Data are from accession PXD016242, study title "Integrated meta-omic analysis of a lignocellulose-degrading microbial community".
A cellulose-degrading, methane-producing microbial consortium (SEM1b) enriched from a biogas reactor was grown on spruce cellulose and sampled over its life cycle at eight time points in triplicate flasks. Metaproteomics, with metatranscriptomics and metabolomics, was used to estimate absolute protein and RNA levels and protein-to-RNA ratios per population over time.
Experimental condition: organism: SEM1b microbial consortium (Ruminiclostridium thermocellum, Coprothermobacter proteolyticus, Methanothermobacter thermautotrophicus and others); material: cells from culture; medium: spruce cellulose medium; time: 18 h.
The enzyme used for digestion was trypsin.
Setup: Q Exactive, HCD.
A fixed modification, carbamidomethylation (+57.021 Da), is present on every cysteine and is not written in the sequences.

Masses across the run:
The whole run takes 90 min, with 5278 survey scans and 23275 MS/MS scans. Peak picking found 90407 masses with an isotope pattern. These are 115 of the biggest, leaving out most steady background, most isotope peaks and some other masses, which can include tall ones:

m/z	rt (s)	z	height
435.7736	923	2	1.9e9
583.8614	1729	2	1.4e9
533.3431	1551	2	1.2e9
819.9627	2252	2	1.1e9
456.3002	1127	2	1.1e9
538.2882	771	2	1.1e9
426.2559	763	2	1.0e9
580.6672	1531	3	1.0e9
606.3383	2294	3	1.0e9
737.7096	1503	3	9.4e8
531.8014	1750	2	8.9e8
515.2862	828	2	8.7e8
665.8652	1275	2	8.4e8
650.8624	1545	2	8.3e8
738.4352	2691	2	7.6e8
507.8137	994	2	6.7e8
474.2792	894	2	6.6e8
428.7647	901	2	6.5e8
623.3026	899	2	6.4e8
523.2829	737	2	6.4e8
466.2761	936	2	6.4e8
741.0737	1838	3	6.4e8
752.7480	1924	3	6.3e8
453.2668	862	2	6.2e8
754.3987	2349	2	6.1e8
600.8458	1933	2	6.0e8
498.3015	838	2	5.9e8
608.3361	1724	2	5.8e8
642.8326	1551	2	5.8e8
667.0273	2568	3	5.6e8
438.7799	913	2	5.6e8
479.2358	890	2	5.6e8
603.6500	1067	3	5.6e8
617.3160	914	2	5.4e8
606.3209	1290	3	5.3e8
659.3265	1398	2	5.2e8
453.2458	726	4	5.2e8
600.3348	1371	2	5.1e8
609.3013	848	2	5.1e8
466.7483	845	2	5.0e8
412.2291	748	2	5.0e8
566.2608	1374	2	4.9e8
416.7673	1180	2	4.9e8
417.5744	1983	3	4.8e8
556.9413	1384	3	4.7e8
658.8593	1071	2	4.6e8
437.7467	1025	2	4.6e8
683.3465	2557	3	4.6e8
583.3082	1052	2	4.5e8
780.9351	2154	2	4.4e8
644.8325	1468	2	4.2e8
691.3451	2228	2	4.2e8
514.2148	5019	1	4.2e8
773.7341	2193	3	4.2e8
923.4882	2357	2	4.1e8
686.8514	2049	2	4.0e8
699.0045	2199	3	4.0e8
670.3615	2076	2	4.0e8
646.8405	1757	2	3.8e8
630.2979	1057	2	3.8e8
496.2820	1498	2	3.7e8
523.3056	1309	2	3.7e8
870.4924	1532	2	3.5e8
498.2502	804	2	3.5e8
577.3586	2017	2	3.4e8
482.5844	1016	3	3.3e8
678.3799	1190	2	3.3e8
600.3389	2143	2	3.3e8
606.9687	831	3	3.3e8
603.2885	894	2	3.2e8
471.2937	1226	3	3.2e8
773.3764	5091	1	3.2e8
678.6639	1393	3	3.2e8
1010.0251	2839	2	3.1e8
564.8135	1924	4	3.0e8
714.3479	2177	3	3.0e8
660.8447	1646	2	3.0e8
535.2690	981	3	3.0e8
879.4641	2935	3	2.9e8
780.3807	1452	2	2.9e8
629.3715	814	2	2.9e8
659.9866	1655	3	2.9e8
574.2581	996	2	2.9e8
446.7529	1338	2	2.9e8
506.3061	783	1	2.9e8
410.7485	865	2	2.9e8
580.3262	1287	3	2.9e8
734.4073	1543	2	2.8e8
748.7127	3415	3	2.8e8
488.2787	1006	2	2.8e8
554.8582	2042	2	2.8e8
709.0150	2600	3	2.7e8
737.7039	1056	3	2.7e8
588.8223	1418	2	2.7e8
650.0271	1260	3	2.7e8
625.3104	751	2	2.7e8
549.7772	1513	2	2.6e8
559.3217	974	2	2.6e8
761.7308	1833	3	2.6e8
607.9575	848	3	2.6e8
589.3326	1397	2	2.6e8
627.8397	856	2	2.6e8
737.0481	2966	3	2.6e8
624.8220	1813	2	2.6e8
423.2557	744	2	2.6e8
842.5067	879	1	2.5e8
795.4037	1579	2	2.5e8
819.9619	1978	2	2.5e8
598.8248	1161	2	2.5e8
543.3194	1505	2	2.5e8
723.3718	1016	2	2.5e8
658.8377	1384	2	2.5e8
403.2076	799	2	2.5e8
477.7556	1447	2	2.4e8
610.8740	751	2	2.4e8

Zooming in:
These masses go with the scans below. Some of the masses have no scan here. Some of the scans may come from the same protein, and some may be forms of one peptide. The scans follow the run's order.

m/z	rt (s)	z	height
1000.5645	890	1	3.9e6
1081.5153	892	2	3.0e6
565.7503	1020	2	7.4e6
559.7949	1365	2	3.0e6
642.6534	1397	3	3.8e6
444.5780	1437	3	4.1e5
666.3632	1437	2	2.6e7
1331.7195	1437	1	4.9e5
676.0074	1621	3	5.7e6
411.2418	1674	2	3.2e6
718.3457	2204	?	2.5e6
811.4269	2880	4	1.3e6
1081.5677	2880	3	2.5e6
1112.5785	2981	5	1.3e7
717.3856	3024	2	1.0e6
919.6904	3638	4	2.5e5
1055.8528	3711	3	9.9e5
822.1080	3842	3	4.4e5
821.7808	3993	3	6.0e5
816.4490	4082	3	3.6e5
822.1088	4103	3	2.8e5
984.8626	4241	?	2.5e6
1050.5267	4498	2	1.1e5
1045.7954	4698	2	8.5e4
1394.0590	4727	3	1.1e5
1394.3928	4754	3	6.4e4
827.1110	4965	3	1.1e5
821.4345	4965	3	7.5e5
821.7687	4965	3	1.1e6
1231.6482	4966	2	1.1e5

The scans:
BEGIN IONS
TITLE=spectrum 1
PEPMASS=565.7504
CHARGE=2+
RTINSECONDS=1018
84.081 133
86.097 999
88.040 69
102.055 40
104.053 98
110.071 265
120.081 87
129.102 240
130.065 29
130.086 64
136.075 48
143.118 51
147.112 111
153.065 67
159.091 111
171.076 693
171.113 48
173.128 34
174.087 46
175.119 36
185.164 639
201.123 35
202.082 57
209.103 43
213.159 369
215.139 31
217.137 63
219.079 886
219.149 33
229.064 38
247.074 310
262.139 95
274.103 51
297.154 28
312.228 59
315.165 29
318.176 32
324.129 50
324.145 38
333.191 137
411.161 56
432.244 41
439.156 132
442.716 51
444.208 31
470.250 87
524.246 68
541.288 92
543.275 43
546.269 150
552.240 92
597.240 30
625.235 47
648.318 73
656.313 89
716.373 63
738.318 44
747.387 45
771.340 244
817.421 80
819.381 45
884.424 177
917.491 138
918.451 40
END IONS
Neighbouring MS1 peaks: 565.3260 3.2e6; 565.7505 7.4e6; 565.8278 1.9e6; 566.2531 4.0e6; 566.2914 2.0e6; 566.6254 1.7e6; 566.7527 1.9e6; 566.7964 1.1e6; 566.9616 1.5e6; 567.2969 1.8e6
Match: DMLDDAHWK 0.99
Protein: 5,10-methenyltetrahydromethanopterin hydrogenase (HA285_01090, A0A7J4MUD6, Methanothermobacter thermautotrophicus)
Peak identities: 147.112 -> y1 +K, 333.191 -> y2 +W, 470.250 -> y3 +H, 541.288 -> y4 +A, 656.313 -> y5 +D, 771.340 -> y6 +D, 884.424 -> y7 +L, 442.716 -> y7(2+), 247.074 -> b2 +DM, 129.102 -> y1-H2O, 130.086 -> y1-NH3, 229.064 -> b2-H2O, 88.040 -> a1, 219.079 -> a2, 209.103 -> int(AH), 324.129 -> int(DAH), 324.145 -> int(HW), 439.156 -> int(DDAH), 84.081 -> immonium K-NH3, 86.097 -> immonium L/I, 104.053 -> immonium M, 110.071 -> immonium H, 159.091 -> immonium W

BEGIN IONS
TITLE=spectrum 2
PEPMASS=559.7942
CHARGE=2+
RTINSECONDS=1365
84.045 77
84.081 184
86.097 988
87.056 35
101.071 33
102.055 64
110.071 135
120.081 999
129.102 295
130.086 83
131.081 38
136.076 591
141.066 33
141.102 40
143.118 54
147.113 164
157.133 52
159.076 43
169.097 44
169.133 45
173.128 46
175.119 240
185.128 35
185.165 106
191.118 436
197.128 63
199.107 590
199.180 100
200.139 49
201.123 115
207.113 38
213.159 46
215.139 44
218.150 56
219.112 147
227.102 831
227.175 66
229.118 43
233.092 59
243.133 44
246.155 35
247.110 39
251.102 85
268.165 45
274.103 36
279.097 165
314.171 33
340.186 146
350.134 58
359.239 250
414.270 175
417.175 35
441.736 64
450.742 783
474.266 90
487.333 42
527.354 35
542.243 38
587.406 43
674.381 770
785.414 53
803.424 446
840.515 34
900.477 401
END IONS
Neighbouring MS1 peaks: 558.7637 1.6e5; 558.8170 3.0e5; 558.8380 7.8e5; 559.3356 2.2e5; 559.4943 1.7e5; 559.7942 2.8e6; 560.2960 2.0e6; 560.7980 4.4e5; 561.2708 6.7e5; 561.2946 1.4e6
Match: FAPELSDLAR 0.99
Protein: Oligoendopeptidase F (COPRO5265_0395, B5Y7L4, Coprothermobacter proteolyticus)
Peak identities: 175.119 -> y1 +R, 246.155 -> y2 +A, 359.239 -> y3 +L, 474.266 -> y4 +D, 674.381 -> y6 +LS, 803.424 -> y7 +E, 900.477 -> y8 +P, 450.742 -> y8(2+), 219.112 -> b2 +FA, 785.414 -> y7-H2O, 441.736 -> y8-H2O(2+), 191.118 -> a2, 141.102 -> int(AP-CO), 157.133 -> int(LA-CO), 169.097 -> int(AP), 173.128 -> int(LS-CO), 185.128 -> int(LA), 199.107 -> int(PE-CO), 201.123 -> int(LS), 215.139 -> int(EL-CO), 227.102 -> int(PE), 229.118 -> int(DL), 243.133 -> int(EL), 340.186 -> int(PEL), 542.243 -> int(PELSD), 84.045 -> immonium E-H2O, 86.097 -> immonium L/I, 102.055 -> immonium E, 120.081 -> immonium F

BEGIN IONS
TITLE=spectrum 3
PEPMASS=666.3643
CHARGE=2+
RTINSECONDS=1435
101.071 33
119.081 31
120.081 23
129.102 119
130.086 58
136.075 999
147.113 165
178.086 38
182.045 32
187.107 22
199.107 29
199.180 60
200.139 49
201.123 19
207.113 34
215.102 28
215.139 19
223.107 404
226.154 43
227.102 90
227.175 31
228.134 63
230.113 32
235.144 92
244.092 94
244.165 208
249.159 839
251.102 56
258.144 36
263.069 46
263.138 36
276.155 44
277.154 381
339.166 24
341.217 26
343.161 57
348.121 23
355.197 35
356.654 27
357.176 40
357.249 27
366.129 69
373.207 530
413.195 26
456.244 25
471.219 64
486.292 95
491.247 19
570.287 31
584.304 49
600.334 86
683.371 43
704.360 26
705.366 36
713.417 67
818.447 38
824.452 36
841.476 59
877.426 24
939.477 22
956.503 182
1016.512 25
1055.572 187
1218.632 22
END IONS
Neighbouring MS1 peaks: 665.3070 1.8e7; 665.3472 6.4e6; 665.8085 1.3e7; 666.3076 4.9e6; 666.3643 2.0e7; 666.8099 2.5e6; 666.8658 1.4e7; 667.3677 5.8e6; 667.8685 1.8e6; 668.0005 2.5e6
Match: LYVDQLNLPEK 0.99
Protein: 5,10-methenyltetrahydromethanopterin hydrogenase (HA285_01090, A0A7J4MUD6, Methanothermobacter thermautotrophicus)
Peak identities: 147.113 -> y1 +K, 276.155 -> y2 +E, 373.207 -> y3 +P, 486.292 -> y4 +L, 600.334 -> y5 +N, 713.417 -> y6 +L, 841.476 -> y7 +Q, 956.503 -> y8 +D, 1055.572 -> y9 +V, 1218.632 -> y10 +Y, 277.154 -> b2 +LY, 491.247 -> b4 +VD, 129.102 -> y1-H2O, 130.086 -> y1-NH3, 258.144 -> y2-H2O, 355.197 -> y3-H2O, 824.452 -> y7-NH3, 939.477 -> y8-NH3, 249.159 -> a2, 187.107 -> int(VD-CO), 199.107 -> int(PE-CO), 200.139 -> int(LN-CO), 215.102 -> int(VD), 227.102 -> int(PE), 228.134 -> int(LN), 235.144 -> int(YV-CO), 244.092 -> int(DQ), 263.138 -> int(YV), 341.217 -> int(LNL), 343.161 -> int(VDQ), 357.176 -> int(DQL), 456.244 -> int(VDQL), 471.219 -> int(DQLN), 101.071 -> immonium Q, 136.075 -> immonium Y

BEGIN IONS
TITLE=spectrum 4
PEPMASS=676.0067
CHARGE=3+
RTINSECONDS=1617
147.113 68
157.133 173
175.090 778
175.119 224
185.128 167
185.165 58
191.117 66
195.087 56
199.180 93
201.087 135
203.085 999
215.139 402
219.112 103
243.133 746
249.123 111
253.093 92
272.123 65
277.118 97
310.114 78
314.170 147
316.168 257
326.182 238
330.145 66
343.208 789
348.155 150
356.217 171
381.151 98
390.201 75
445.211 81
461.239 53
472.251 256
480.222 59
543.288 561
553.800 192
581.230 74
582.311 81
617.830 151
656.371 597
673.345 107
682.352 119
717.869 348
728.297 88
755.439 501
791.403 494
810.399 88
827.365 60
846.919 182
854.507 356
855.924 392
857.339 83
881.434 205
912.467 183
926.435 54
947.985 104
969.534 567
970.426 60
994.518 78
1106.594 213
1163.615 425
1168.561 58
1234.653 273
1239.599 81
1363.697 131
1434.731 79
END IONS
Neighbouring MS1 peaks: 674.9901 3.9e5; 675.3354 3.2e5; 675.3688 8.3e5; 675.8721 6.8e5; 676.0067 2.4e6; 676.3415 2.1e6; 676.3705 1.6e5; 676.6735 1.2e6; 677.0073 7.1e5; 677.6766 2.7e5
Match: MAIEFAEAGHDVVLAEPAR 0.99
Protein: 5,10-methenyltetrahydromethanopterin hydrogenase (HA285_01090, A0A7J4MUD6, Methanothermobacter thermautotrophicus)
Peak identities: 175.119 -> y1 +R, 343.208 -> y3 +PA, 472.251 -> y4 +E, 543.288 -> y5 +A, 656.371 -> y6 +L, 755.439 -> y7 +V, 854.507 -> y8 +V, 969.534 -> y9 +D, 1106.594 -> y10 +H, 553.800 -> y10(2+), 1163.615 -> y11 +G, 582.311 -> y11(2+), 1234.653 -> y12 +A, 617.830 -> y12(2+), 1363.697 -> y13 +E, 682.352 -> y13(2+), 1434.731 -> y14 +A, 717.869 -> y14(2+), 791.403 -> y15(2+) +F, 855.924 -> y16(2+) +E, 912.467 -> y17(2+) +I, 947.985 -> y18(2+) +A, 203.085 -> b2 +MA, 316.168 -> b3 +I, 445.211 -> b4 +E, 326.182 -> y3-NH3, 673.345 -> y13-H2O(2+), 846.919 -> y16-H2O(2+), 175.090 -> a2, 157.133 -> int(AI-CO), 185.128 -> int(AI), 191.117 -> int(FA-CO), 195.087 -> int(GH), 201.087 -> int(AE), 215.139 -> int(IE-CO), 219.112 -> int(FA), 243.133 -> int(IE), 249.123 -> int(EF-CO), 253.093 -> int(HD), 272.123 -> int(AEA), 277.118 -> int(EF), 310.114 -> int(GHD), 314.170 -> int(AIE), 330.145 -> int(EFA-H2O), 348.155 -> int(EFA), 381.151 -> int(AGHD), 390.201 -> int(IEF), 461.239 -> int(AIEF)

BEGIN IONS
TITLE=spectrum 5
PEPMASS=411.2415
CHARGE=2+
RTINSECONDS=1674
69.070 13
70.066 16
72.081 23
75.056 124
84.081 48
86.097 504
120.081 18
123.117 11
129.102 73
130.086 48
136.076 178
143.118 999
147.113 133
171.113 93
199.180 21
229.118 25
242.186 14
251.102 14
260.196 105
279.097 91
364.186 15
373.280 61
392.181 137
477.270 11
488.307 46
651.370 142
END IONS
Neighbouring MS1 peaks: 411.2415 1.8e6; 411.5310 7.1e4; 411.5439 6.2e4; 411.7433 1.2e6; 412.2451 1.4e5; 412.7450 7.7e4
Match: no confident match

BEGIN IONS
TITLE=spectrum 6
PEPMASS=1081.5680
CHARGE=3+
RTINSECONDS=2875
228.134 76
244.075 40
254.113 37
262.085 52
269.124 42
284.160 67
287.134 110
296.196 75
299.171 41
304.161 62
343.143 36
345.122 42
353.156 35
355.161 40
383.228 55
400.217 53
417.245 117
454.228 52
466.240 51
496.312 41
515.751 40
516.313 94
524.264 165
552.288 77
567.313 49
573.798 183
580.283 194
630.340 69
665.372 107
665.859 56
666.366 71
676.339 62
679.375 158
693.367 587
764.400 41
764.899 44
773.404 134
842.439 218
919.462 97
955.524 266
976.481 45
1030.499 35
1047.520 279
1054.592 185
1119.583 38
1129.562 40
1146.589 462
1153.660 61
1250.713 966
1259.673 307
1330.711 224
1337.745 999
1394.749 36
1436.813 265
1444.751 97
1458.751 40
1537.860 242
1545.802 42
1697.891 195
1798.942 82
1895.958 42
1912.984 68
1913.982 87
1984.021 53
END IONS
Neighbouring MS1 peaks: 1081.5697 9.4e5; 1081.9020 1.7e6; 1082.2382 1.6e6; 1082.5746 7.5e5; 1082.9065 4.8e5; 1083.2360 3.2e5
Match: NITNHLPEGAVIANTCTVSPVVLYYVLER 0.98
Protein: 5,10-methenyltetrahydromethanopterin hydrogenase (HA285_01090, A0A7J4MUD6, Methanothermobacter thermautotrophicus)
Peak identities: 304.161 -> y2 +ER, 417.245 -> y3 +L, 516.313 -> y4 +V, 679.375 -> y5 +Y, 842.439 -> y6 +Y, 955.524 -> y7 +L, 1054.592 -> y8 +V, 1153.660 -> y9 +V, 1250.713 -> y10 +P, 1337.745 -> y11 +S, 1436.813 -> y12 +V, 1537.860 -> y13 +T, 1697.891 -> y14 +C, 1798.942 -> y15 +T, 1912.984 -> y16 +N, 1984.021 -> y17 +A, 228.134 -> b2 +NI, 580.283 -> b5 +TNH, 693.367 -> b6 +L, 919.462 -> b8 +PE, 976.481 -> b9 +G, 1047.520 -> b10 +A, 524.264 -> b10(2+), 1146.589 -> b11 +V, 573.798 -> b11(2+), 1259.673 -> b12 +I, 630.340 -> b12(2+), 1330.711 -> b13 +A, 665.859 -> b13(2+), 1444.751 -> b14 +N, 1545.802 -> b15 +T, 773.404 -> b15(2+), 287.134 -> y2-NH3, 400.217 -> y3-NH3, 1895.958 -> y16-NH3, 676.339 -> b6-NH3, 1030.499 -> b10-NH3, 515.751 -> b10-NH3(2+), 1129.562 -> b11-NH3, 764.400 -> b15-H2O(2+), 552.288 -> a5, 665.372 -> a6, 244.075 -> int(TC-H2O), 262.085 -> int(TC), 284.160 -> int(VSP), 296.196 -> int(PVV), 299.171 -> int(IAN), 353.156 -> int(TNH), 355.161 -> int(PEGA), 383.228 -> int(VSPV), 454.228 -> int(PEGAV), 466.240 -> int(ITNH), 567.313 -> int(PEGAVI), 666.366 -> b13(2+) 13C, 764.899 -> b15-H2O(2+) 13C, 1913.982 -> y16 13C

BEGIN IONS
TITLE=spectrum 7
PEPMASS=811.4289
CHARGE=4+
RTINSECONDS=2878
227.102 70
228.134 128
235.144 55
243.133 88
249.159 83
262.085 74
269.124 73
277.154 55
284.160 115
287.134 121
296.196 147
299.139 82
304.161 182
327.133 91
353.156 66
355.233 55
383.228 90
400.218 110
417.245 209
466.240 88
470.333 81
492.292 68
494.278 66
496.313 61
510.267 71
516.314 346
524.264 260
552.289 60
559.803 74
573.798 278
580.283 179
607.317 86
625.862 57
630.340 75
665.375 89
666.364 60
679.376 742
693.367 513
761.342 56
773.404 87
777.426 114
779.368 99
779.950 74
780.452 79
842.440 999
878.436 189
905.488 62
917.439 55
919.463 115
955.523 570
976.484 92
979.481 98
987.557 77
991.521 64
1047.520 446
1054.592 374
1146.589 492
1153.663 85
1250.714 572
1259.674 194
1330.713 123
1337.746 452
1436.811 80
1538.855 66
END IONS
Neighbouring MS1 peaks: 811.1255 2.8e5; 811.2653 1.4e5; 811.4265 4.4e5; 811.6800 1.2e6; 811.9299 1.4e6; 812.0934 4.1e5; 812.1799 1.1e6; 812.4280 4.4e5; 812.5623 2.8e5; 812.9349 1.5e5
Same neutral mass as scan 6, at another charge and at about the same time. Recurring here: scan 6's y5, y6, y7, y8, y9, y10, y11 and y12.
Match: NITNHLPEGAVIANTCTVSPVVLYYVLER 0.99
Protein: 5,10-methenyltetrahydromethanopterin hydrogenase (HA285_01090, A0A7J4MUD6, Methanothermobacter thermautotrophicus)
Peak identities: 304.161 -> y2 +ER, 417.245 -> y3 +L, 516.314 -> y4 +V, 679.376 -> y5 +Y, 842.440 -> y6 +Y, 955.523 -> y7 +L, 1054.592 -> y8 +V, 1153.663 -> y9 +V, 1250.714 -> y10 +P, 625.862 -> y10(2+), 1337.746 -> y11 +S, 1436.811 -> y12 +V, 228.134 -> b2 +NI, 580.283 -> b5 +TNH, 693.367 -> b6 +L, 919.463 -> b8 +PE, 976.484 -> b9 +G, 1047.520 -> b10 +A, 524.264 -> b10(2+), 1146.589 -> b11 +V, 573.798 -> b11(2+), 1259.674 -> b12 +I, 630.340 -> b12(2+), 1330.713 -> b13 +A, 773.404 -> b15(2+) +NT, 287.134 -> y2-NH3, 400.218 -> y3-NH3, 552.289 -> a5, 665.375 -> a6, 227.102 -> int(PE), 243.133 -> int(LE), 249.159 -> int(LY-CO), 262.085 -> int(TC), 277.154 -> int(LY), 284.160 -> int(VSP), 296.196 -> int(PVV), 299.139 -> int(YY-CO), 327.133 -> int(YY), 353.156 -> int(TNH), 355.233 -> int(AVIA), 383.228 -> int(VSPV), 466.240 -> int(ITNH)

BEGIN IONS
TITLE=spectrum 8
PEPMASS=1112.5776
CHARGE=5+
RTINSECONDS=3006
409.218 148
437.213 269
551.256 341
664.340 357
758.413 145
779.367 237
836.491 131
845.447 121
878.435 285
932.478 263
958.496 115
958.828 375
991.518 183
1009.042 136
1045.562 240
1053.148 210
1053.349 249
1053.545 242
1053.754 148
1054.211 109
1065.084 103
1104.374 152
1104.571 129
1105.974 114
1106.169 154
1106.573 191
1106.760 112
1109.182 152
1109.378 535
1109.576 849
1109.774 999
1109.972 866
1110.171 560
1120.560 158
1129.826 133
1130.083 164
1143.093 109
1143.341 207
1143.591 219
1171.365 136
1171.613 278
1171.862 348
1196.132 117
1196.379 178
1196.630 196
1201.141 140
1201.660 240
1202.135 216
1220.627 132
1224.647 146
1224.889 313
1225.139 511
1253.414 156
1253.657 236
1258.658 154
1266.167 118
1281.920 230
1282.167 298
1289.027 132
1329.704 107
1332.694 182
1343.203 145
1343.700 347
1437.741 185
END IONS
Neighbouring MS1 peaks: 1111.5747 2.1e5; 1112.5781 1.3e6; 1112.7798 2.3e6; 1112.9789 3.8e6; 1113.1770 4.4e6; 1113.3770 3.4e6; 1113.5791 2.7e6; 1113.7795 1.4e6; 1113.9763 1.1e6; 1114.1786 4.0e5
Match: not identified

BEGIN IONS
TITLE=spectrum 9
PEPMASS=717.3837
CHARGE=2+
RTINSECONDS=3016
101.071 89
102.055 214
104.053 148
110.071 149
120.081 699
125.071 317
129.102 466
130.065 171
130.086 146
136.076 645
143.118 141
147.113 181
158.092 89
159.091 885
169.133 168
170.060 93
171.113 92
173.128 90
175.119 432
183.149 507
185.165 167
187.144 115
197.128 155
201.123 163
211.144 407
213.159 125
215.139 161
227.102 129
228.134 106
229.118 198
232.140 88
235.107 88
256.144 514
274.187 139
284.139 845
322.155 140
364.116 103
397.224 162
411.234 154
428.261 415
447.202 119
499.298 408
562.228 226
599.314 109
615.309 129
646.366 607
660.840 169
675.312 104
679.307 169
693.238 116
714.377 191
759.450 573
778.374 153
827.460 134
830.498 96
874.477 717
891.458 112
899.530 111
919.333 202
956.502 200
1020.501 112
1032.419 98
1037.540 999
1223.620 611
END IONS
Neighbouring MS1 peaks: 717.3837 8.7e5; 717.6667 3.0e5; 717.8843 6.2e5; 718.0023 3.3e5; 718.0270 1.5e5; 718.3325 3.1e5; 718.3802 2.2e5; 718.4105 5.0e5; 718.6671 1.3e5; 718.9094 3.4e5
Match: LPWYDLFAPVGR 0.99
Protein: Oligoendopeptidase F (COPRO5265_0395, B5Y7L4, Coprothermobacter proteolyticus)
Peak identities: 175.119 -> y1 +R, 232.140 -> y2 +G, 428.261 -> y4 +PV, 499.298 -> y5 +A, 646.366 -> y6 +F, 759.450 -> y7 +L, 874.477 -> y8 +D, 1037.540 -> y9 +Y, 1223.620 -> y10 +W, 660.840 -> y11(2+) +P, 211.144 -> b2 +LP, 397.224 -> b3 +W, 675.312 -> b5 +YD, 158.092 -> y1-NH3, 411.234 -> y4-NH3, 183.149 -> a2, 169.133 -> int(PV-CO), 197.128 -> int(PV), 201.123 -> int(DL-CO), 229.118 -> int(DL), 256.144 -> int(PW-CO), 284.139 -> int(PW), 447.202 -> int(PWY), 562.228 -> int(PWYD), 120.081 -> immonium F, 136.076 -> immonium Y, 159.091 -> immonium W
Likely also present: TDM(ox)VDDPELVELVEM(ox)EVR (3+, m/z 717.67): 274.187 -> y2, 364.116 -> b3, 679.307 -> y5, 693.238 -> b6, 778.374 -> y6, 891.458 -> y7, 919.333 -> b8, 1020.501 -> y8, 1032.419 -> b9

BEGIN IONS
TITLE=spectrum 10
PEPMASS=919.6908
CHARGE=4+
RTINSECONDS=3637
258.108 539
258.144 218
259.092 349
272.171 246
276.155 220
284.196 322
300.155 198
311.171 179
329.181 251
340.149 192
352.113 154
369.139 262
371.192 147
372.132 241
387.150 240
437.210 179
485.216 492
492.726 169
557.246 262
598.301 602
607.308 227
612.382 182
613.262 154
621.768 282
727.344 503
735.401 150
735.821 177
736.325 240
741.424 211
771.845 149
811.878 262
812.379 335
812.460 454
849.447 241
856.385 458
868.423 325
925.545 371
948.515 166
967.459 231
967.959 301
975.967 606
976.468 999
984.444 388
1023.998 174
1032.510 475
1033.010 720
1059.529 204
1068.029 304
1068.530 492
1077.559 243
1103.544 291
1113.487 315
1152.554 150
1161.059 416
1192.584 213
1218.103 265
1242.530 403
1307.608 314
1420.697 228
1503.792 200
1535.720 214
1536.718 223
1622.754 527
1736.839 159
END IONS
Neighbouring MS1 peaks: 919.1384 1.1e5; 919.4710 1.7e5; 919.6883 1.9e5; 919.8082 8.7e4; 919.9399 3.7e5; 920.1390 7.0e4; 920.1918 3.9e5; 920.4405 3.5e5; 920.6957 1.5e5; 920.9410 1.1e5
Match: SM(ox)HLLEEQEELDAALNTLSDLDDEVNKW(diox)IEK 0.85; alternatively something unlisted 0.15
Protein: 5,10-methenyltetrahydromethanopterin hydrogenase (HA285_01090, A0A7J4MUD6, Methanothermobacter thermautotrophicus)
Peak identities: 276.155 -> y2 +EK, 607.308 -> y4 +W(diox)I, 735.401 -> y5 +K, 849.447 -> y6 +N, 948.515 -> y7 +V, 1077.559 -> y8 +E, 1192.584 -> y9 +D, 1307.608 -> y10 +D, 1420.697 -> y11 +L, 1535.720 -> y12 +D, 1622.754 -> y13 +S, 811.878 -> y13(2+), 868.423 -> y14(2+) +L, 975.967 -> y16(2+) +NT, 1032.510 -> y17(2+) +L, 1068.029 -> y18(2+) +A, 1103.544 -> y19(2+) +A, 1161.059 -> y20(2+) +D, 372.132 -> b3 +SM(ox)H, 485.216 -> b4 +L, 598.301 -> b5 +L, 727.344 -> b6 +E, 856.385 -> b7 +E, 984.444 -> b8 +Q, 492.726 -> b8(2+), 1113.487 -> b9 +E, 557.246 -> b9(2+), 1242.530 -> b10 +E, 621.768 -> b10(2+), 735.821 -> b12(2+) +LD, 258.144 -> y2-H2O, 967.459 -> y16-NH3(2+), 1023.998 -> y17-NH3(2+), 1152.554 -> y20-NH3(2+), 258.108 -> int(EQ), 259.092 -> int(EE), 300.155 -> int(LDA), 311.171 -> int(LNT-H2O), 329.181 -> int(LNT), 369.139 -> int(EEQ-H2O), 371.192 -> int(LDAA), 387.150 -> int(EEQ), 736.325 -> b12(2+) 13C, 812.379 -> y13(2+) 13C, 967.959 -> y16-NH3(2+) 13C, 976.468 -> y16(2+) 13C, 1033.010 -> y17(2+) 13C, 1068.530 -> y18(2+) 13C, 1536.718 -> y12 13C

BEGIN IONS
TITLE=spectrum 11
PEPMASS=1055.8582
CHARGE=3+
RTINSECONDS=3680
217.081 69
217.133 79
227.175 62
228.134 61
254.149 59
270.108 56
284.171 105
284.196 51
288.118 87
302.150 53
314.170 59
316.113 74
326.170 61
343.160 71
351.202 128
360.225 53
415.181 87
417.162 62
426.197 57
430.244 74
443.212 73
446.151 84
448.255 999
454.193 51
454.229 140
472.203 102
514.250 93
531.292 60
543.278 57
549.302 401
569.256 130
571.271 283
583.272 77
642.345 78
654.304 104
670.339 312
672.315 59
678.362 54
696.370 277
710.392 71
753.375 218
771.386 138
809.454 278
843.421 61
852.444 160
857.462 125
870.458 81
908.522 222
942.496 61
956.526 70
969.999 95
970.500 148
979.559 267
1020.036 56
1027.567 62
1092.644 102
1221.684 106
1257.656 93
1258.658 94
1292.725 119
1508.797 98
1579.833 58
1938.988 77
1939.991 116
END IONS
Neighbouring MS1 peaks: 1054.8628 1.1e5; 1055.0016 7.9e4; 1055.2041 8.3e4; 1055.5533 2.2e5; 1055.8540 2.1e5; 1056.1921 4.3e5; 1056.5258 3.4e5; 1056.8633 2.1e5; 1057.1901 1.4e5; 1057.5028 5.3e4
Match: VVEDAGVTVTDNDAEAASEAEIAVLFTPFGK 0.99
Protein: 5,10-methenyltetrahydromethanopterin hydrogenase (HA285_01090, A0A7J4MUD6, Methanothermobacter thermautotrophicus)
Peak identities: 351.202 -> y3 +FGK, 448.255 -> y4 +P, 549.302 -> y5 +T, 696.370 -> y6 +F, 809.454 -> y7 +L, 908.522 -> y8 +V, 979.559 -> y9 +A, 1092.644 -> y10 +I, 1221.684 -> y11 +E, 1292.725 -> y12 +A, 1508.797 -> y14 +SE, 1579.833 -> y15 +A, 443.212 -> b4, 514.250 -> b5 +A, 571.271 -> b6 +G, 670.339 -> b7 +V, 771.386 -> b8 +T, 870.458 -> b9 +V, 430.244 -> y4-H2O, 531.292 -> y5-H2O, 678.362 -> y6-H2O, 753.375 -> b8-H2O, 852.444 -> b9-H2O, 543.278 -> a6, 642.345 -> a7, 217.081 -> int(TD), 228.134 -> int(AGV), 270.108 -> int(ASE-H2O), 284.196 -> int(IAV), 288.118 -> int(ASE), 302.150 -> int(PFG), 314.170 -> int(AEI), 316.113 -> int(EDA), 343.160 -> int(DAGV), 360.225 -> int(VLF), 415.181 -> int(VEDA), 417.162 -> int(SEAE), 446.151 -> int(TDND)

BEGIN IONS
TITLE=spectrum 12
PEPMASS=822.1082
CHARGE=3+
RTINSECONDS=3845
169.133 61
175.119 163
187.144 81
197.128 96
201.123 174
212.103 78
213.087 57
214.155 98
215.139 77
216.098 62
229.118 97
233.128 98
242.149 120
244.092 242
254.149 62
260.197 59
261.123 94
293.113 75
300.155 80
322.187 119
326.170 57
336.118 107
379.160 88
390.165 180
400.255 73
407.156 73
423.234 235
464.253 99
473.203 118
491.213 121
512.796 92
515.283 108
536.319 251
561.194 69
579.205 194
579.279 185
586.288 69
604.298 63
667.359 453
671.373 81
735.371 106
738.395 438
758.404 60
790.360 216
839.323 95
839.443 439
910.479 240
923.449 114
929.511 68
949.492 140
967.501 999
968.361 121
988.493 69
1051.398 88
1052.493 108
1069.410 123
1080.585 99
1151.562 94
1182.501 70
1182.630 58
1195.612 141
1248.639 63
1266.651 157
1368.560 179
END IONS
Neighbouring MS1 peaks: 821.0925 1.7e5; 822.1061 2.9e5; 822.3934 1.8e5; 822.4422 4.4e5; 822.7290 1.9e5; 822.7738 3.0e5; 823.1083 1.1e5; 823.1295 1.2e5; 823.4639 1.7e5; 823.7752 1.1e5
Match: QILMTLQTIASLVETSGVN(deam)GM(ox)LK 0.90
Protein: 5,10-methenyltetrahydromethanopterin hydrogenase (HA285_01090, A0A7J4MUD6, Methanothermobacter thermautotrophicus)
Peak identities: 260.197 -> y2 +LK, 464.253 -> y4 +GM(ox), 579.279 -> y5 +N(deam), 735.371 -> y7 +GV, 923.449 -> y9 +TS, 1052.493 -> y10 +E, 1151.562 -> y11 +V, 242.149 -> b2 +QI, 929.511 -> b8, 400.255 -> y4-CH4SO, 515.283 -> y5-CH4SO, 671.373 -> y7-CH4SO, 758.404 -> y8-CH4SO, 988.493 -> y10-CH4SO, 214.155 -> a2

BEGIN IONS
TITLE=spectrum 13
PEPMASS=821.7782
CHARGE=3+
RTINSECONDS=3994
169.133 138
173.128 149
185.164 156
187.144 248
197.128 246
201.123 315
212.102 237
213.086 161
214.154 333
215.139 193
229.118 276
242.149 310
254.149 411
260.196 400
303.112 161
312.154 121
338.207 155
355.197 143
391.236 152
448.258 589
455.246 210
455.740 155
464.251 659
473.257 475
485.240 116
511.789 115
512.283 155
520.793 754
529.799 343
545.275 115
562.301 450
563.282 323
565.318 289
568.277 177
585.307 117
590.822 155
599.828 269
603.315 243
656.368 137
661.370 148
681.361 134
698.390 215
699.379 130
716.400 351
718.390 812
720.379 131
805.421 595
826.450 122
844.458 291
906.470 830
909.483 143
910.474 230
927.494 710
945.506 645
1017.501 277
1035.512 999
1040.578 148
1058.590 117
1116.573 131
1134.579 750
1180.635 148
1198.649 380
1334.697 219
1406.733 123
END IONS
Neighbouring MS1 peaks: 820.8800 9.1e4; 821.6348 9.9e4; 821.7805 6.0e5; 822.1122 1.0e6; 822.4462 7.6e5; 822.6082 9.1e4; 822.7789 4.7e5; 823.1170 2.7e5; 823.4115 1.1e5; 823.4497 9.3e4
Match: QILM(ox)TLQTIASLVETSGVNGMLK 0.99
Protein: 5,10-methenyltetrahydromethanopterin hydrogenase (HA285_01090, A0A7J4MUD6, Methanothermobacter thermautotrophicus)
Peak identities: 260.196 -> y2 +LK, 391.236 -> y3 +M, 448.258 -> y4 +G, 562.301 -> y5 +N, 661.370 -> y6 +V, 718.390 -> y7 +G, 805.421 -> y8 +S, 906.470 -> y9 +T, 1035.512 -> y10 +E, 1134.579 -> y11 +V, 1334.697 -> y13 +SL, 242.149 -> b2 +QI, 603.315 -> b5 +LM(ox)T, 716.400 -> b6 +L, 844.458 -> b7 +Q, 945.506 -> b8 +T, 1058.590 -> b9 +I, 545.275 -> y5-NH3, 1017.501 -> y10-H2O, 1116.573 -> y11-H2O, 338.207 -> b3-NH3, 485.240 -> b4-NH3, 585.307 -> b5-H2O, 698.390 -> b6-H2O, 699.379 -> b6-NH3, 826.450 -> b7-H2O, 927.494 -> b8-H2O, 1040.578 -> b9-H2O, 1198.649 -> b11-H2O, 214.154 -> a2, 173.128 -> int(SL-CO), 187.144 -> int(TL-CO), 197.128 -> int(TL-H2O), 201.123 -> int(SL), 215.139 -> int(TL), 229.118 -> int(VE), 303.112 -> int(NGM)

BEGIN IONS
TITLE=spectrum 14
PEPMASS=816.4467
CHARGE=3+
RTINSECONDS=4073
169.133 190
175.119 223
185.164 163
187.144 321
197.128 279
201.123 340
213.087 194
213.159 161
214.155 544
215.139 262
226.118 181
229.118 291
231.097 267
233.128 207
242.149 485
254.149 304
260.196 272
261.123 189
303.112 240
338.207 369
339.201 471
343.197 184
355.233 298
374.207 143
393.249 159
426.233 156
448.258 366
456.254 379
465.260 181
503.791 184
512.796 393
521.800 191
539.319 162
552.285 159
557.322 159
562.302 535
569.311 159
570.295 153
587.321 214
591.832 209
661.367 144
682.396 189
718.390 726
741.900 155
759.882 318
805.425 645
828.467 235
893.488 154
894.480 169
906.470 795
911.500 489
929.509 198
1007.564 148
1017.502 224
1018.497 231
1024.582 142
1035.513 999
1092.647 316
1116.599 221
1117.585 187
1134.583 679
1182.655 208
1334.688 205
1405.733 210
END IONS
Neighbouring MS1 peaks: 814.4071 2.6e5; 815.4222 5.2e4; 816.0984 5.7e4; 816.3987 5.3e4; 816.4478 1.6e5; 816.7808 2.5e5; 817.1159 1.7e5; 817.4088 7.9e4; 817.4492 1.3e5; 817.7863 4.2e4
Compared with scan 13, the neutral mass is about 15.99 Da lighter. The peaks in common include scan 13's y5, y6, y7, y8, y9, y10, y11 and y13. Shifted by that mass: scan 13's b5 to 587.321, b7 to 828.467, b8 to 929.509.
Match: QILMTLQTIASLVETSGVNGMLK 0.99
Protein: 5,10-methenyltetrahydromethanopterin hydrogenase (HA285_01090, A0A7J4MUD6, Methanothermobacter thermautotrophicus)
Peak identities: 260.196 -> y2 +LK, 448.258 -> y4 +GM, 562.302 -> y5 +N, 661.367 -> y6 +V, 718.390 -> y7 +G, 805.425 -> y8 +S, 906.470 -> y9 +T, 1035.513 -> y10 +E, 1134.583 -> y11 +V, 1334.688 -> y13 +SL, 1405.733 -> y14 +A, 242.149 -> b2 +QI, 355.233 -> b3 +L, 587.321 -> b5 +MT, 828.467 -> b7 +LQ, 929.509 -> b8 +T, 374.207 -> y3-NH3, 1017.502 -> y10-H2O, 338.207 -> b3-NH3, 569.311 -> b5-H2O, 570.295 -> b5-NH3, 682.396 -> b6-H2O, 911.500 -> b8-H2O, 1024.582 -> b9-H2O, 1182.655 -> b11-H2O, 214.155 -> a2, 185.164 -> int(LV-CO), 187.144 -> int(TL-CO), 197.128 -> int(TL-H2O), 201.123 -> int(SL), 213.087 -> int(ET-H2O), 213.159 -> int(LV), 215.139 -> int(TL), 229.118 -> int(VE), 231.097 -> int(ET), 303.112 -> int(NGM), 343.197 -> int(TLQ), 1018.497 -> y10-H2O 13C

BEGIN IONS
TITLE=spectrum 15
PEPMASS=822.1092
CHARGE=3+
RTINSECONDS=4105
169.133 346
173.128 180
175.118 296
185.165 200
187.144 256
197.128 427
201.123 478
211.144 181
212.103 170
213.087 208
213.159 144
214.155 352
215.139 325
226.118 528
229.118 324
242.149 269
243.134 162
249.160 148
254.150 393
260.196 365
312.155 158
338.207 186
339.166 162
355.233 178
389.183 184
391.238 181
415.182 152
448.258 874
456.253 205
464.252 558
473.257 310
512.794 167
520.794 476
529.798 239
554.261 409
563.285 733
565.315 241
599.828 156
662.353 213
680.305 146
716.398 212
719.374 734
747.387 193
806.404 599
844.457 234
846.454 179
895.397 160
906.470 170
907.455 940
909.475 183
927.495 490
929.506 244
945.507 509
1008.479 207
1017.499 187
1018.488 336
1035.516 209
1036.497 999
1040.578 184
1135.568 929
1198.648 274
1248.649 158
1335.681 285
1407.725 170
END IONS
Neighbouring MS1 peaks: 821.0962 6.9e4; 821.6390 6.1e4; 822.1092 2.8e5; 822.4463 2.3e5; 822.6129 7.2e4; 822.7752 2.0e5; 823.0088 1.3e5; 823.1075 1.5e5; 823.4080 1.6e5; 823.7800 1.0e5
Against scan 13, the neutral mass is about 0.99 Da heavier. Shared peaks include scan 13's b2, b6, b7, b8, y2, y3 and y4. Moved by the same mass: that scan's y5 to 563.285, y6 to 662.353, y7 to 719.374, y8 to 806.404, y9 to 907.455.
Match: QILM(ox)TLQTIASLVETSGVN(deam)GMLK 0.99
Protein: 5,10-methenyltetrahydromethanopterin hydrogenase (HA285_01090, A0A7J4MUD6, Methanothermobacter thermautotrophicus)
Peak identities: 260.196 -> y2 +LK, 391.238 -> y3 +M, 448.258 -> y4 +G, 563.285 -> y5 +N(deam), 662.353 -> y6 +V, 719.374 -> y7 +G, 806.404 -> y8 +S, 907.455 -> y9 +T, 1036.497 -> y10 +E, 1135.568 -> y11 +V, 1248.649 -> y12 +L, 1335.681 -> y13 +S, 242.149 -> b2 +QI, 355.233 -> b3 +L, 716.398 -> b6 +M(ox)TL, 844.457 -> b7 +Q, 945.507 -> b8 +T, 1018.488 -> y10-H2O, 338.207 -> b3-NH3, 927.495 -> b8-H2O, 1040.578 -> b9-H2O, 1198.648 -> b11-H2O, 214.155 -> a2, 173.128 -> int(SL-CO), 185.165 -> int(LV-CO), 187.144 -> int(TL-CO), 197.128 -> int(TL-H2O), 201.123 -> int(SL), 213.159 -> int(LV), 215.139 -> int(TL), 229.118 -> int(VE)

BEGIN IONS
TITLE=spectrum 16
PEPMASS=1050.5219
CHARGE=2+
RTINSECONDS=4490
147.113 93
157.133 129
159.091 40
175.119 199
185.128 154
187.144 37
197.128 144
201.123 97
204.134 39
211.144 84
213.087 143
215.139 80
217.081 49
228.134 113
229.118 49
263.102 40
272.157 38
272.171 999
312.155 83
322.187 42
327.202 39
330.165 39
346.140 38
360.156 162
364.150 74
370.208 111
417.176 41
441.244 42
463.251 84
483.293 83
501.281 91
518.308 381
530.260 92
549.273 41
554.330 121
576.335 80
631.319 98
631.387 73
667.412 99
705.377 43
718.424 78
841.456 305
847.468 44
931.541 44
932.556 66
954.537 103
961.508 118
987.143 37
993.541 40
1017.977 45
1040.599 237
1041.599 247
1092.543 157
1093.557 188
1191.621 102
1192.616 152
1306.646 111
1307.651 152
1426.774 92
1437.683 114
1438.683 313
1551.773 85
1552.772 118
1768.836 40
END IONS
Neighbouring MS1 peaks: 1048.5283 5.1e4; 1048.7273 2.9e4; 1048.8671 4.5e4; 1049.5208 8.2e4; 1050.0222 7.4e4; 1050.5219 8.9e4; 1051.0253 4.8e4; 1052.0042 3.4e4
Match: AIFDTLMDVMNESLPVFR selected as M+2 0.99
Protein: Oligoendopeptidase F (COPRO5265_0395, B5Y7L4, Coprothermobacter proteolyticus)
Peak identities: 175.119 -> y1 +R, 322.187 -> y2 +F, 518.308 -> y4 +PV, 631.387 -> y5 +L, 718.424 -> y6 +S, 847.468 -> y7 +E, 961.508 -> y8 +N, 1092.543 -> y9 +M, 1191.621 -> y10 +V, 1306.646 -> y11 +D, 1437.683 -> y12 +M, 185.128 -> b2 +AI, 501.281 -> y4-NH3, 530.260 -> b5-H2O, 157.133 -> a2, 312.155 -> int(DTL-H2O), 330.165 -> int(DTL), 346.140 -> int(MDV), 360.156 -> int(LMD), 364.150 -> int(FDT), 1192.616 -> y10 13C, 1307.651 -> y11 13C, 1438.683 -> y12 13C

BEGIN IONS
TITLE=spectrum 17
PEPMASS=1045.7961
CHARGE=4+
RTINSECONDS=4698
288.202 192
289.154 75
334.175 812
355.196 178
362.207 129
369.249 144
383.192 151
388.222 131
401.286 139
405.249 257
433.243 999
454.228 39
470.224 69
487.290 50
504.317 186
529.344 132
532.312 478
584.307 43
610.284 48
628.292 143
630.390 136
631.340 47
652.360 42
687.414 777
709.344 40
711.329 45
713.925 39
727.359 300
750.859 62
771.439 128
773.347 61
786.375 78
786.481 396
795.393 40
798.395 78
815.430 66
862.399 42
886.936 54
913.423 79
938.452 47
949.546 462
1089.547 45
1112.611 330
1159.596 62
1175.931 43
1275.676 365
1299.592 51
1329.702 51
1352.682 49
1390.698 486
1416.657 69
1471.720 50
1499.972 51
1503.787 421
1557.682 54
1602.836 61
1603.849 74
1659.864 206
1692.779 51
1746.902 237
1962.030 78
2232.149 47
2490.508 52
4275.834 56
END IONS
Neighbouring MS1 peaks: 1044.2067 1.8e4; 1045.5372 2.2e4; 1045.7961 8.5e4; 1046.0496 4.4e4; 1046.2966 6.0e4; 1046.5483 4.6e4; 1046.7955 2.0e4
Match: VAYVVPADVSSAVADM(ox)GSLVTAVTLSGVLDYYYVGTQIIR selected as M+1 0.99
Protein: 5,10-methenyltetrahydromethanopterin hydrogenase (HA285_01090, A0A7J4MUD6, Methanothermobacter thermautotrophicus)
Peak identities: 288.202 -> y2 +IR, 401.286 -> y3 +I, 529.344 -> y4 +Q, 630.390 -> y5 +T, 687.414 -> y6 +G, 786.481 -> y7 +V, 949.546 -> y8 +Y, 1112.611 -> y9 +Y, 1275.676 -> y10 +Y, 1390.698 -> y11 +D, 1503.787 -> y12 +L, 1602.836 -> y13 +V, 1659.864 -> y14 +G, 1746.902 -> y15 +S, 334.175 -> b3 +VAY, 433.243 -> b4 +V, 532.312 -> b5 +V, 815.430 -> b8 +PAD, 1159.596 -> b12, 1329.702 -> b14 +VA, 405.249 -> a4, 504.317 -> a5, 362.207 -> int(YVV), 383.192 -> int(VPAD), 470.224 -> int(PADVS), 1603.849 -> y13 13C

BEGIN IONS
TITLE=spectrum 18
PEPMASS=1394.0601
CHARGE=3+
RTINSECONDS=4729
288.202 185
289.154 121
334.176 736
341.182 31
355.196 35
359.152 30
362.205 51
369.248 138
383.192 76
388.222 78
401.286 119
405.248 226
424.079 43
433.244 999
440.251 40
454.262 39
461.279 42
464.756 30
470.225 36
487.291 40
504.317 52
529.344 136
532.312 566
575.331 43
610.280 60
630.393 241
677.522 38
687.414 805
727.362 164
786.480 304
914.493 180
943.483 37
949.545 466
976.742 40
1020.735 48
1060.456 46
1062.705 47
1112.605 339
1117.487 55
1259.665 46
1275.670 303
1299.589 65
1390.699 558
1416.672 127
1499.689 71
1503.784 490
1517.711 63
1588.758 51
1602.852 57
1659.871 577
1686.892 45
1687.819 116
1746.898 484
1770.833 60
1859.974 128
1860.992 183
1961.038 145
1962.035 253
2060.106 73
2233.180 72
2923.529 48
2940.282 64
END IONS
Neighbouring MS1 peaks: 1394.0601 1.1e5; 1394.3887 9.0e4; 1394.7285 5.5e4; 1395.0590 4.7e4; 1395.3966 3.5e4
Match: VAYVVPADVSSAVADM(ox)GSLVTAVTLSGVLDYYYVGTQIIR selected as M+1 0.99
Protein: 5,10-methenyltetrahydromethanopterin hydrogenase (HA285_01090, A0A7J4MUD6, Methanothermobacter thermautotrophicus)
Peak identities: 288.202 -> y2 +IR, 401.286 -> y3 +I, 529.344 -> y4 +Q, 630.393 -> y5 +T, 687.414 -> y6 +G, 786.480 -> y7 +V, 949.545 -> y8 +Y, 1112.605 -> y9 +Y, 1275.670 -> y10 +Y, 1390.699 -> y11 +D, 1503.784 -> y12 +L, 1602.852 -> y13 +V, 1659.871 -> y14 +G, 1746.898 -> y15 +S, 1859.974 -> y16 +L, 1961.038 -> y17 +T, 2060.106 -> y18 +V, 334.176 -> b3 +VAY, 433.244 -> b4 +V, 532.312 -> b5 +V, 914.493 -> b9, 405.248 -> a4, 504.317 -> a5, 362.205 -> int(YVV), 383.192 -> int(VPAD), 470.225 -> int(PADVS), 1860.992 -> y16 13C, 1962.035 -> y17 13C

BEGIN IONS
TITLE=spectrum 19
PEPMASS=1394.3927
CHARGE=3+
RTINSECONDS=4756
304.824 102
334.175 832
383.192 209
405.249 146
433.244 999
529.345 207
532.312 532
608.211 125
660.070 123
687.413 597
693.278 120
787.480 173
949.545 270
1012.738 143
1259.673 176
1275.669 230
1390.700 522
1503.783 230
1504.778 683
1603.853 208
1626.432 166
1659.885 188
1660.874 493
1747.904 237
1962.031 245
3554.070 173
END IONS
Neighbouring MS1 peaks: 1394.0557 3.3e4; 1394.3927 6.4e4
Match: VAYVVPADVSSAVADM(ox)GSLVTAVTLSGVLDYYYVGTQIIR selected as M+2 0.85; alternatively something unlisted 0.15
Protein: 5,10-methenyltetrahydromethanopterin hydrogenase (HA285_01090, A0A7J4MUD6, Methanothermobacter thermautotrophicus)
Peak identities: 529.345 -> y4, 687.413 -> y6 +GT, 949.545 -> y8 +YV, 1275.669 -> y10 +YY, 1390.700 -> y11 +D, 1503.783 -> y12 +L, 1659.885 -> y14 +GV, 334.175 -> b3 +VAY, 433.244 -> b4 +V, 532.312 -> b5 +V, 405.249 -> a4, 383.192 -> int(VPAD), 1504.778 -> y12 13C, 1660.874 -> y14 13C

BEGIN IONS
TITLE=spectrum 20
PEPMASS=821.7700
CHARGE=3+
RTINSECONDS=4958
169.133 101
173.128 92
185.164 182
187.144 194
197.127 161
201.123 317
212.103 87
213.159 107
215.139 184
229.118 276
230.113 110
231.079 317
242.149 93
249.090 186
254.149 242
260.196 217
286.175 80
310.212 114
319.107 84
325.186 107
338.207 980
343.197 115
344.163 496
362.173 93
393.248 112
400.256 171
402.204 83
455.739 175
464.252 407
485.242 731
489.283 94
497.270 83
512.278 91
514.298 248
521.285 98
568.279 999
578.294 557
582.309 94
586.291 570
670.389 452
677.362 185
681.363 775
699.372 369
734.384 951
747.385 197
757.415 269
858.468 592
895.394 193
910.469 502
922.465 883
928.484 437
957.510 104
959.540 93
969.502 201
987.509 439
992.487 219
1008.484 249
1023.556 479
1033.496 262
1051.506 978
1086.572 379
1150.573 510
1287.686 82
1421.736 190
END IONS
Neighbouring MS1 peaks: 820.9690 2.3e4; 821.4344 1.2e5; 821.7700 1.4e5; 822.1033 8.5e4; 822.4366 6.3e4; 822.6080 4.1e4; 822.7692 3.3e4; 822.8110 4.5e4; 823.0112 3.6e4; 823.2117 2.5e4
Against scan 12, the neutral mass is about 1.01 Da lighter. Recurring here: that scan's b2, y2 and y4. Shifted by that mass: scan 12's y11 to 1150.573.
Match: QILMTLQTIASLVETSGVNGM(ox)LK 0.90
Protein: 5,10-methenyltetrahydromethanopterin hydrogenase (HA285_01090, A0A7J4MUD6, Methanothermobacter thermautotrophicus)
Peak identities: 260.196 -> y2 +LK, 464.252 -> y4 +GM(ox), 578.294 -> y5 +N, 677.362 -> y6 +V, 734.384 -> y7 +G, 922.465 -> y9 +TS, 1051.506 -> y10 +E, 1150.573 -> y11 +V, 1421.736 -> y14 +ASL, 242.149 -> b2 +QI, 400.256 -> y4-CH4SO, 514.298 -> y5-CH4SO, 670.389 -> y7-CH4SO, 757.415 -> y8-CH4SO, 402.204 -> y8-H2O(2+), 858.468 -> y9-CH4SO, 987.509 -> y10-CH4SO, 1033.496 -> y10-H2O, 1086.572 -> y11-CH4SO, 338.207 -> b3-NH3, 286.175 -> int(TIA), 319.107 -> int(NGM(ox)), 325.186 -> int(TLQ-H2O), 343.197 -> int(TLQ)

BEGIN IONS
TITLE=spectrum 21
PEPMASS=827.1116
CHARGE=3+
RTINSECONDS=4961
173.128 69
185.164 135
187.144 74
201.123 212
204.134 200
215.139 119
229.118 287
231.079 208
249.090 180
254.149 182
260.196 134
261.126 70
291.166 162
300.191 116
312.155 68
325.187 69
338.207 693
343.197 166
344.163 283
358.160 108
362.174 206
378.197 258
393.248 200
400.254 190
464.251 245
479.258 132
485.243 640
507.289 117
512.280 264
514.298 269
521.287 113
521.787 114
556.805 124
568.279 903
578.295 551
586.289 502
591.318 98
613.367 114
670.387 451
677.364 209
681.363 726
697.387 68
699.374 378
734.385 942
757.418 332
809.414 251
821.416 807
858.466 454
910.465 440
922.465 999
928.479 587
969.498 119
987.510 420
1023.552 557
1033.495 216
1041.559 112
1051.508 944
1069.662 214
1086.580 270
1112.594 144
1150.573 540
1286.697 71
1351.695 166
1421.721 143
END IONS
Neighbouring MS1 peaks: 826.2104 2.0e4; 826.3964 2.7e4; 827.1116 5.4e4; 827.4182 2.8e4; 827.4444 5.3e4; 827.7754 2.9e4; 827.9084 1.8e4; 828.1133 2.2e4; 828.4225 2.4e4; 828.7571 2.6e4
Against scan 13, the neutral mass is about 16.00 Da heavier. Recurring here: that scan's y2. Moved by the same mass: scan 13's y4 to 464.251, y5 to 578.295, y6 to 677.364, y7 to 734.385, y8 to 821.416.
Match: QILM(ox)TLQTIASLVETSGVNGM(ox)LK 0.90
Protein: 5,10-methenyltetrahydromethanopterin hydrogenase (HA285_01090, A0A7J4MUD6, Methanothermobacter thermautotrophicus)
Peak identities: 260.196 -> y2 +LK, 464.251 -> y4 +GM(ox), 578.295 -> y5 +N, 677.364 -> y6 +V, 734.385 -> y7 +G, 821.416 -> y8 +S, 922.465 -> y9 +T, 1051.508 -> y10 +E, 1150.573 -> y11 +V, 1421.721 -> y14 +ASL, 400.254 -> y4-CH4SO, 514.298 -> y5-CH4SO, 613.367 -> y6-CH4SO, 670.387 -> y7-CH4SO, 757.418 -> y8-CH4SO, 858.466 -> y9-CH4SO, 987.510 -> y10-CH4SO, 1033.495 -> y10-H2O, 1086.580 -> y11-CH4SO, 1286.697 -> y13-CH4SO, 338.207 -> b3-NH3, 485.243 -> b4-NH3, 586.289 -> b5-NH3, 699.374 -> b6-NH3, 928.479 -> b8-NH3, 1041.559 -> b9-NH3, 1112.594 -> b10-NH3, 173.128 -> int(SL-CO), 187.144 -> int(TL-CO), 201.123 -> int(SL), 215.139 -> int(TL), 229.118 -> int(VE), 231.079 -> int(M(ox)T-H2O), 249.090 -> int(M(ox)T), 261.126 -> int(LM(ox)), 300.191 -> int(SLV), 325.187 -> int(TLQ-H2O), 343.197 -> int(TLQ), 344.163 -> int(LM(ox)T-H2O), 362.174 -> int(LM(ox)T)

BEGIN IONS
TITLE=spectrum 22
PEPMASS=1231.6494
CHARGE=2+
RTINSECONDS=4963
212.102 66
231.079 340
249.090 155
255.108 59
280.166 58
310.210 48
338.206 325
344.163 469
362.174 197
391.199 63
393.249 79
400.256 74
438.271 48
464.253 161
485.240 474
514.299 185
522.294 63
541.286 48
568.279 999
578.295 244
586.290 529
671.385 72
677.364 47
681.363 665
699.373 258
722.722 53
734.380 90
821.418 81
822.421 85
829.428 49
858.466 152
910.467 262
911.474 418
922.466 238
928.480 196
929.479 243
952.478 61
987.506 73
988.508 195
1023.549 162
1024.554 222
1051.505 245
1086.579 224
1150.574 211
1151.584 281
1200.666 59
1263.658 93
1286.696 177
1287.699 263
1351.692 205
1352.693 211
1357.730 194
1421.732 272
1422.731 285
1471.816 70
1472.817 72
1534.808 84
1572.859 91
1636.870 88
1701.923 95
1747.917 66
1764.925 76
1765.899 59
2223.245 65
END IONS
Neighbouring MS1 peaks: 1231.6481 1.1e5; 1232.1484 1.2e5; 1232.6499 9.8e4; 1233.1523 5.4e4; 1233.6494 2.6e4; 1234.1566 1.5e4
Relative to scan 20, the neutral mass is about 1.00 Da lighter. The peaks in common include scan 20's y4, y5, y6, y7, y9, y10, y11 and y14.
Match: (pyro)-QILM(ox)TLQTIASLVETSGVNGM(ox)LK 0.99
Protein: 5,10-methenyltetrahydromethanopterin hydrogenase (HA285_01090, A0A7J4MUD6, Methanothermobacter thermautotrophicus)
Peak identities: 464.253 -> y4, 578.295 -> y5 +N, 677.364 -> y6 +V, 734.380 -> y7 +G, 821.418 -> y8 +S, 922.466 -> y9 +T, 1051.505 -> y10 +E, 1150.574 -> y11 +V, 1263.658 -> y12 +L, 1421.732 -> y14 +AS, 1534.808 -> y15 +I, 338.206 -> b3 +(pyro)-QIL, 485.240 -> b4 +M(ox), 586.290 -> b5 +T, 699.373 -> b6 +L, 928.480 -> b8 +QT, 400.256 -> y4-CH4SO, 514.299 -> y5-CH4SO, 858.466 -> y9-CH4SO, 987.506 -> y10-CH4SO, 1086.579 -> y11-CH4SO, 1286.696 -> y13-CH4SO, 1357.730 -> y14-CH4SO, 522.294 -> b5-CH4SO, 568.279 -> b5-H2O, 681.363 -> b6-H2O, 910.467 -> b8-H2O, 1023.549 -> b9-H2O, 310.210 -> a3, 231.079 -> int(M(ox)T-H2O), 249.090 -> int(M(ox)T), 344.163 -> int(LM(ox)T-H2O), 362.174 -> int(LM(ox)T), 822.421 -> y8 13C, 1151.584 -> y11 13C, 1287.699 -> y13-CH4SO 13C, 1422.731 -> y14 13C

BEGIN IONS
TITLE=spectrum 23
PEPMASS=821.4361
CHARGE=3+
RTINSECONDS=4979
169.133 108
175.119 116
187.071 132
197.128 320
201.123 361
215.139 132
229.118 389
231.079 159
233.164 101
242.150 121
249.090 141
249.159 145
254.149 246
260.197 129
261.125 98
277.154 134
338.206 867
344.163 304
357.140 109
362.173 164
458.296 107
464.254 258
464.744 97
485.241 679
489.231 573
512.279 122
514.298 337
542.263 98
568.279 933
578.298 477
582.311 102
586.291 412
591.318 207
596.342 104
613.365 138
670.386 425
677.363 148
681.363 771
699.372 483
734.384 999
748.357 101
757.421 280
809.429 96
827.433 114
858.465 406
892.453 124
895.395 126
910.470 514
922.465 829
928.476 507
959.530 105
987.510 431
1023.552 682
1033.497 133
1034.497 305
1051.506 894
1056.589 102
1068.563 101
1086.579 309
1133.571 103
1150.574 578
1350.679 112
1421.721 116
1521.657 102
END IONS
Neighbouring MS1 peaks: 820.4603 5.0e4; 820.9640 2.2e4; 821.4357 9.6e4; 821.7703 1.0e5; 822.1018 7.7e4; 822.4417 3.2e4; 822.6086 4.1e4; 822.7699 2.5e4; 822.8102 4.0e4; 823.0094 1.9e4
The same neutral mass as scan 22, at another charge and at about the same time. Recurring here: scan 22's y4, y5, y6, y7, y9, y10, y11 and y14.
Match: (pyro)-QILM(ox)TLQTIASLVETSGVNGM(ox)LK 0.99
Protein: 5,10-methenyltetrahydromethanopterin hydrogenase (HA285_01090, A0A7J4MUD6, Methanothermobacter thermautotrophicus)
Peak identities: 260.197 -> y2 +LK, 464.254 -> y4 +GM(ox), 578.298 -> y5 +N, 677.363 -> y6 +V, 734.384 -> y7 +G, 922.465 -> y9 +TS, 1051.506 -> y10 +E, 1150.574 -> y11 +V, 1350.679 -> y13 +SL, 1421.721 -> y14 +A, 338.206 -> b3 +(pyro)-QIL, 485.241 -> b4 +M(ox), 586.291 -> b5 +T, 699.372 -> b6 +L, 827.433 -> b7 +Q, 928.476 -> b8 +T, 514.298 -> y5-CH4SO, 613.365 -> y6-CH4SO, 670.386 -> y7-CH4SO, 757.421 -> y8-CH4SO, 858.465 -> y9-CH4SO, 987.510 -> y10-CH4SO, 1033.497 -> y10-H2O, 1086.579 -> y11-CH4SO, 568.279 -> b5-H2O, 681.363 -> b6-H2O, 809.429 -> b7-H2O, 910.470 -> b8-H2O, 1023.552 -> b9-H2O, 197.128 -> a2, 201.123 -> int(SL), 215.139 -> int(TL), 229.118 -> int(VE), 231.079 -> int(M(ox)T-H2O), 242.150 -> int(LQ), 249.090 -> int(M(ox)T), 261.125 -> int(LM(ox)), 344.163 -> int(LM(ox)T-H2O), 362.173 -> int(LM(ox)T)

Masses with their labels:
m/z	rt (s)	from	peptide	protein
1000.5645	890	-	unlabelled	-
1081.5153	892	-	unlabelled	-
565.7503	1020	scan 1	DMLDDAHWK	5,10-methenyltetrahydromethanopterin hydrogenase (A0A7J4MUD6)
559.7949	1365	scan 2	FAPELSDLAR	Oligoendopeptidase F (B5Y7L4)
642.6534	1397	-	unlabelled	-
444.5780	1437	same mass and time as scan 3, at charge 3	LYVDQLNLPEK	5,10-methenyltetrahydromethanopterin hydrogenase (A0A7J4MUD6)
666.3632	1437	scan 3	LYVDQLNLPEK	5,10-methenyltetrahydromethanopterin hydrogenase (A0A7J4MUD6)
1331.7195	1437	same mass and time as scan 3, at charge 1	LYVDQLNLPEK	5,10-methenyltetrahydromethanopterin hydrogenase (A0A7J4MUD6)
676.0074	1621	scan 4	MAIEFAEAGHDVVLAEPAR	5,10-methenyltetrahydromethanopterin hydrogenase (A0A7J4MUD6)
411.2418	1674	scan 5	unlabelled	-
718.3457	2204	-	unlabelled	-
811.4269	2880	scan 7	NITNHLPEGAVIANTCTVSPVVLYYVLER	5,10-methenyltetrahydromethanopterin hydrogenase (A0A7J4MUD6)
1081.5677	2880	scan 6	NITNHLPEGAVIANTCTVSPVVLYYVLER	5,10-methenyltetrahydromethanopterin hydrogenase (A0A7J4MUD6)
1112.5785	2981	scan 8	unlabelled	-
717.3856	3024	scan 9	LPWYDLFAPVGR	Oligoendopeptidase F (B5Y7L4)
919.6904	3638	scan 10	SM(ox)HLLEEQEELDAALNTLSDLDDEVNKW(diox)IEK	5,10-methenyltetrahydromethanopterin hydrogenase (A0A7J4MUD6)
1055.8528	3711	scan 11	VVEDAGVTVTDNDAEAASEAEIAVLFTPFGK	5,10-methenyltetrahydromethanopterin hydrogenase (A0A7J4MUD6)
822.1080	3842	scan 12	QILMTLQTIASLVETSGVN(deam)GM(ox)LK	5,10-methenyltetrahydromethanopterin hydrogenase (A0A7J4MUD6)
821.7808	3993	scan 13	QILM(ox)TLQTIASLVETSGVNGMLK	5,10-methenyltetrahydromethanopterin hydrogenase (A0A7J4MUD6)
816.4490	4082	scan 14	QILMTLQTIASLVETSGVNGMLK	5,10-methenyltetrahydromethanopterin hydrogenase (A0A7J4MUD6)
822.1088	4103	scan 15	QILM(ox)TLQTIASLVETSGVN(deam)GMLK	5,10-methenyltetrahydromethanopterin hydrogenase (A0A7J4MUD6)
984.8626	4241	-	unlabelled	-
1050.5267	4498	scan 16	AIFDTLMDVMNESLPVFR selected as M+2	Oligoendopeptidase F (B5Y7L4)
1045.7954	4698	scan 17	VAYVVPADVSSAVADM(ox)GSLVTAVTLSGVLDYYYVGTQIIR selected as M+1	5,10-methenyltetrahydromethanopterin hydrogenase (A0A7J4MUD6)
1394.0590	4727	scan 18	VAYVVPADVSSAVADM(ox)GSLVTAVTLSGVLDYYYVGTQIIR selected as M+1	5,10-methenyltetrahydromethanopterin hydrogenase (A0A7J4MUD6)
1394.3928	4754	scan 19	VAYVVPADVSSAVADM(ox)GSLVTAVTLSGVLDYYYVGTQIIR selected as M+2	5,10-methenyltetrahydromethanopterin hydrogenase (A0A7J4MUD6)
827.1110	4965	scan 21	QILM(ox)TLQTIASLVETSGVNGM(ox)LK	5,10-methenyltetrahydromethanopterin hydrogenase (A0A7J4MUD6)
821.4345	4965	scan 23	(pyro)-QILM(ox)TLQTIASLVETSGVNGM(ox)LK	5,10-methenyltetrahydromethanopterin hydrogenase (A0A7J4MUD6)
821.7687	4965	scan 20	QILMTLQTIASLVETSGVNGM(ox)LK	5,10-methenyltetrahydromethanopterin hydrogenase (A0A7J4MUD6)
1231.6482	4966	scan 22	(pyro)-QILM(ox)TLQTIASLVETSGVNGM(ox)LK	5,10-methenyltetrahydromethanopterin hydrogenase (A0A7J4MUD6)

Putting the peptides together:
- Scans 1, 3, 4, 6, 7, 10, 11, 12, 13, 14, 15, 17, 18, 19, 20, 21, 22 and 23: 8 peptides of 5,10-methenyltetrahydromethanopterin hydrogenase (HA285_01090, A0A7J4MUD6, Methanothermobacter thermautotrophicus). These scans cover residues 13-23, 35-93, 101-129, 188-227, 236-258 and 271-301 of its 341 residues.
- Scans 2, 9 and 16: 3 peptides of Oligoendopeptidase F (COPRO5265_0395, B5Y7L4, Coprothermobacter proteolyticus). These scans cover residues 257-274, 290-301 and 322-331 of its 590 residues.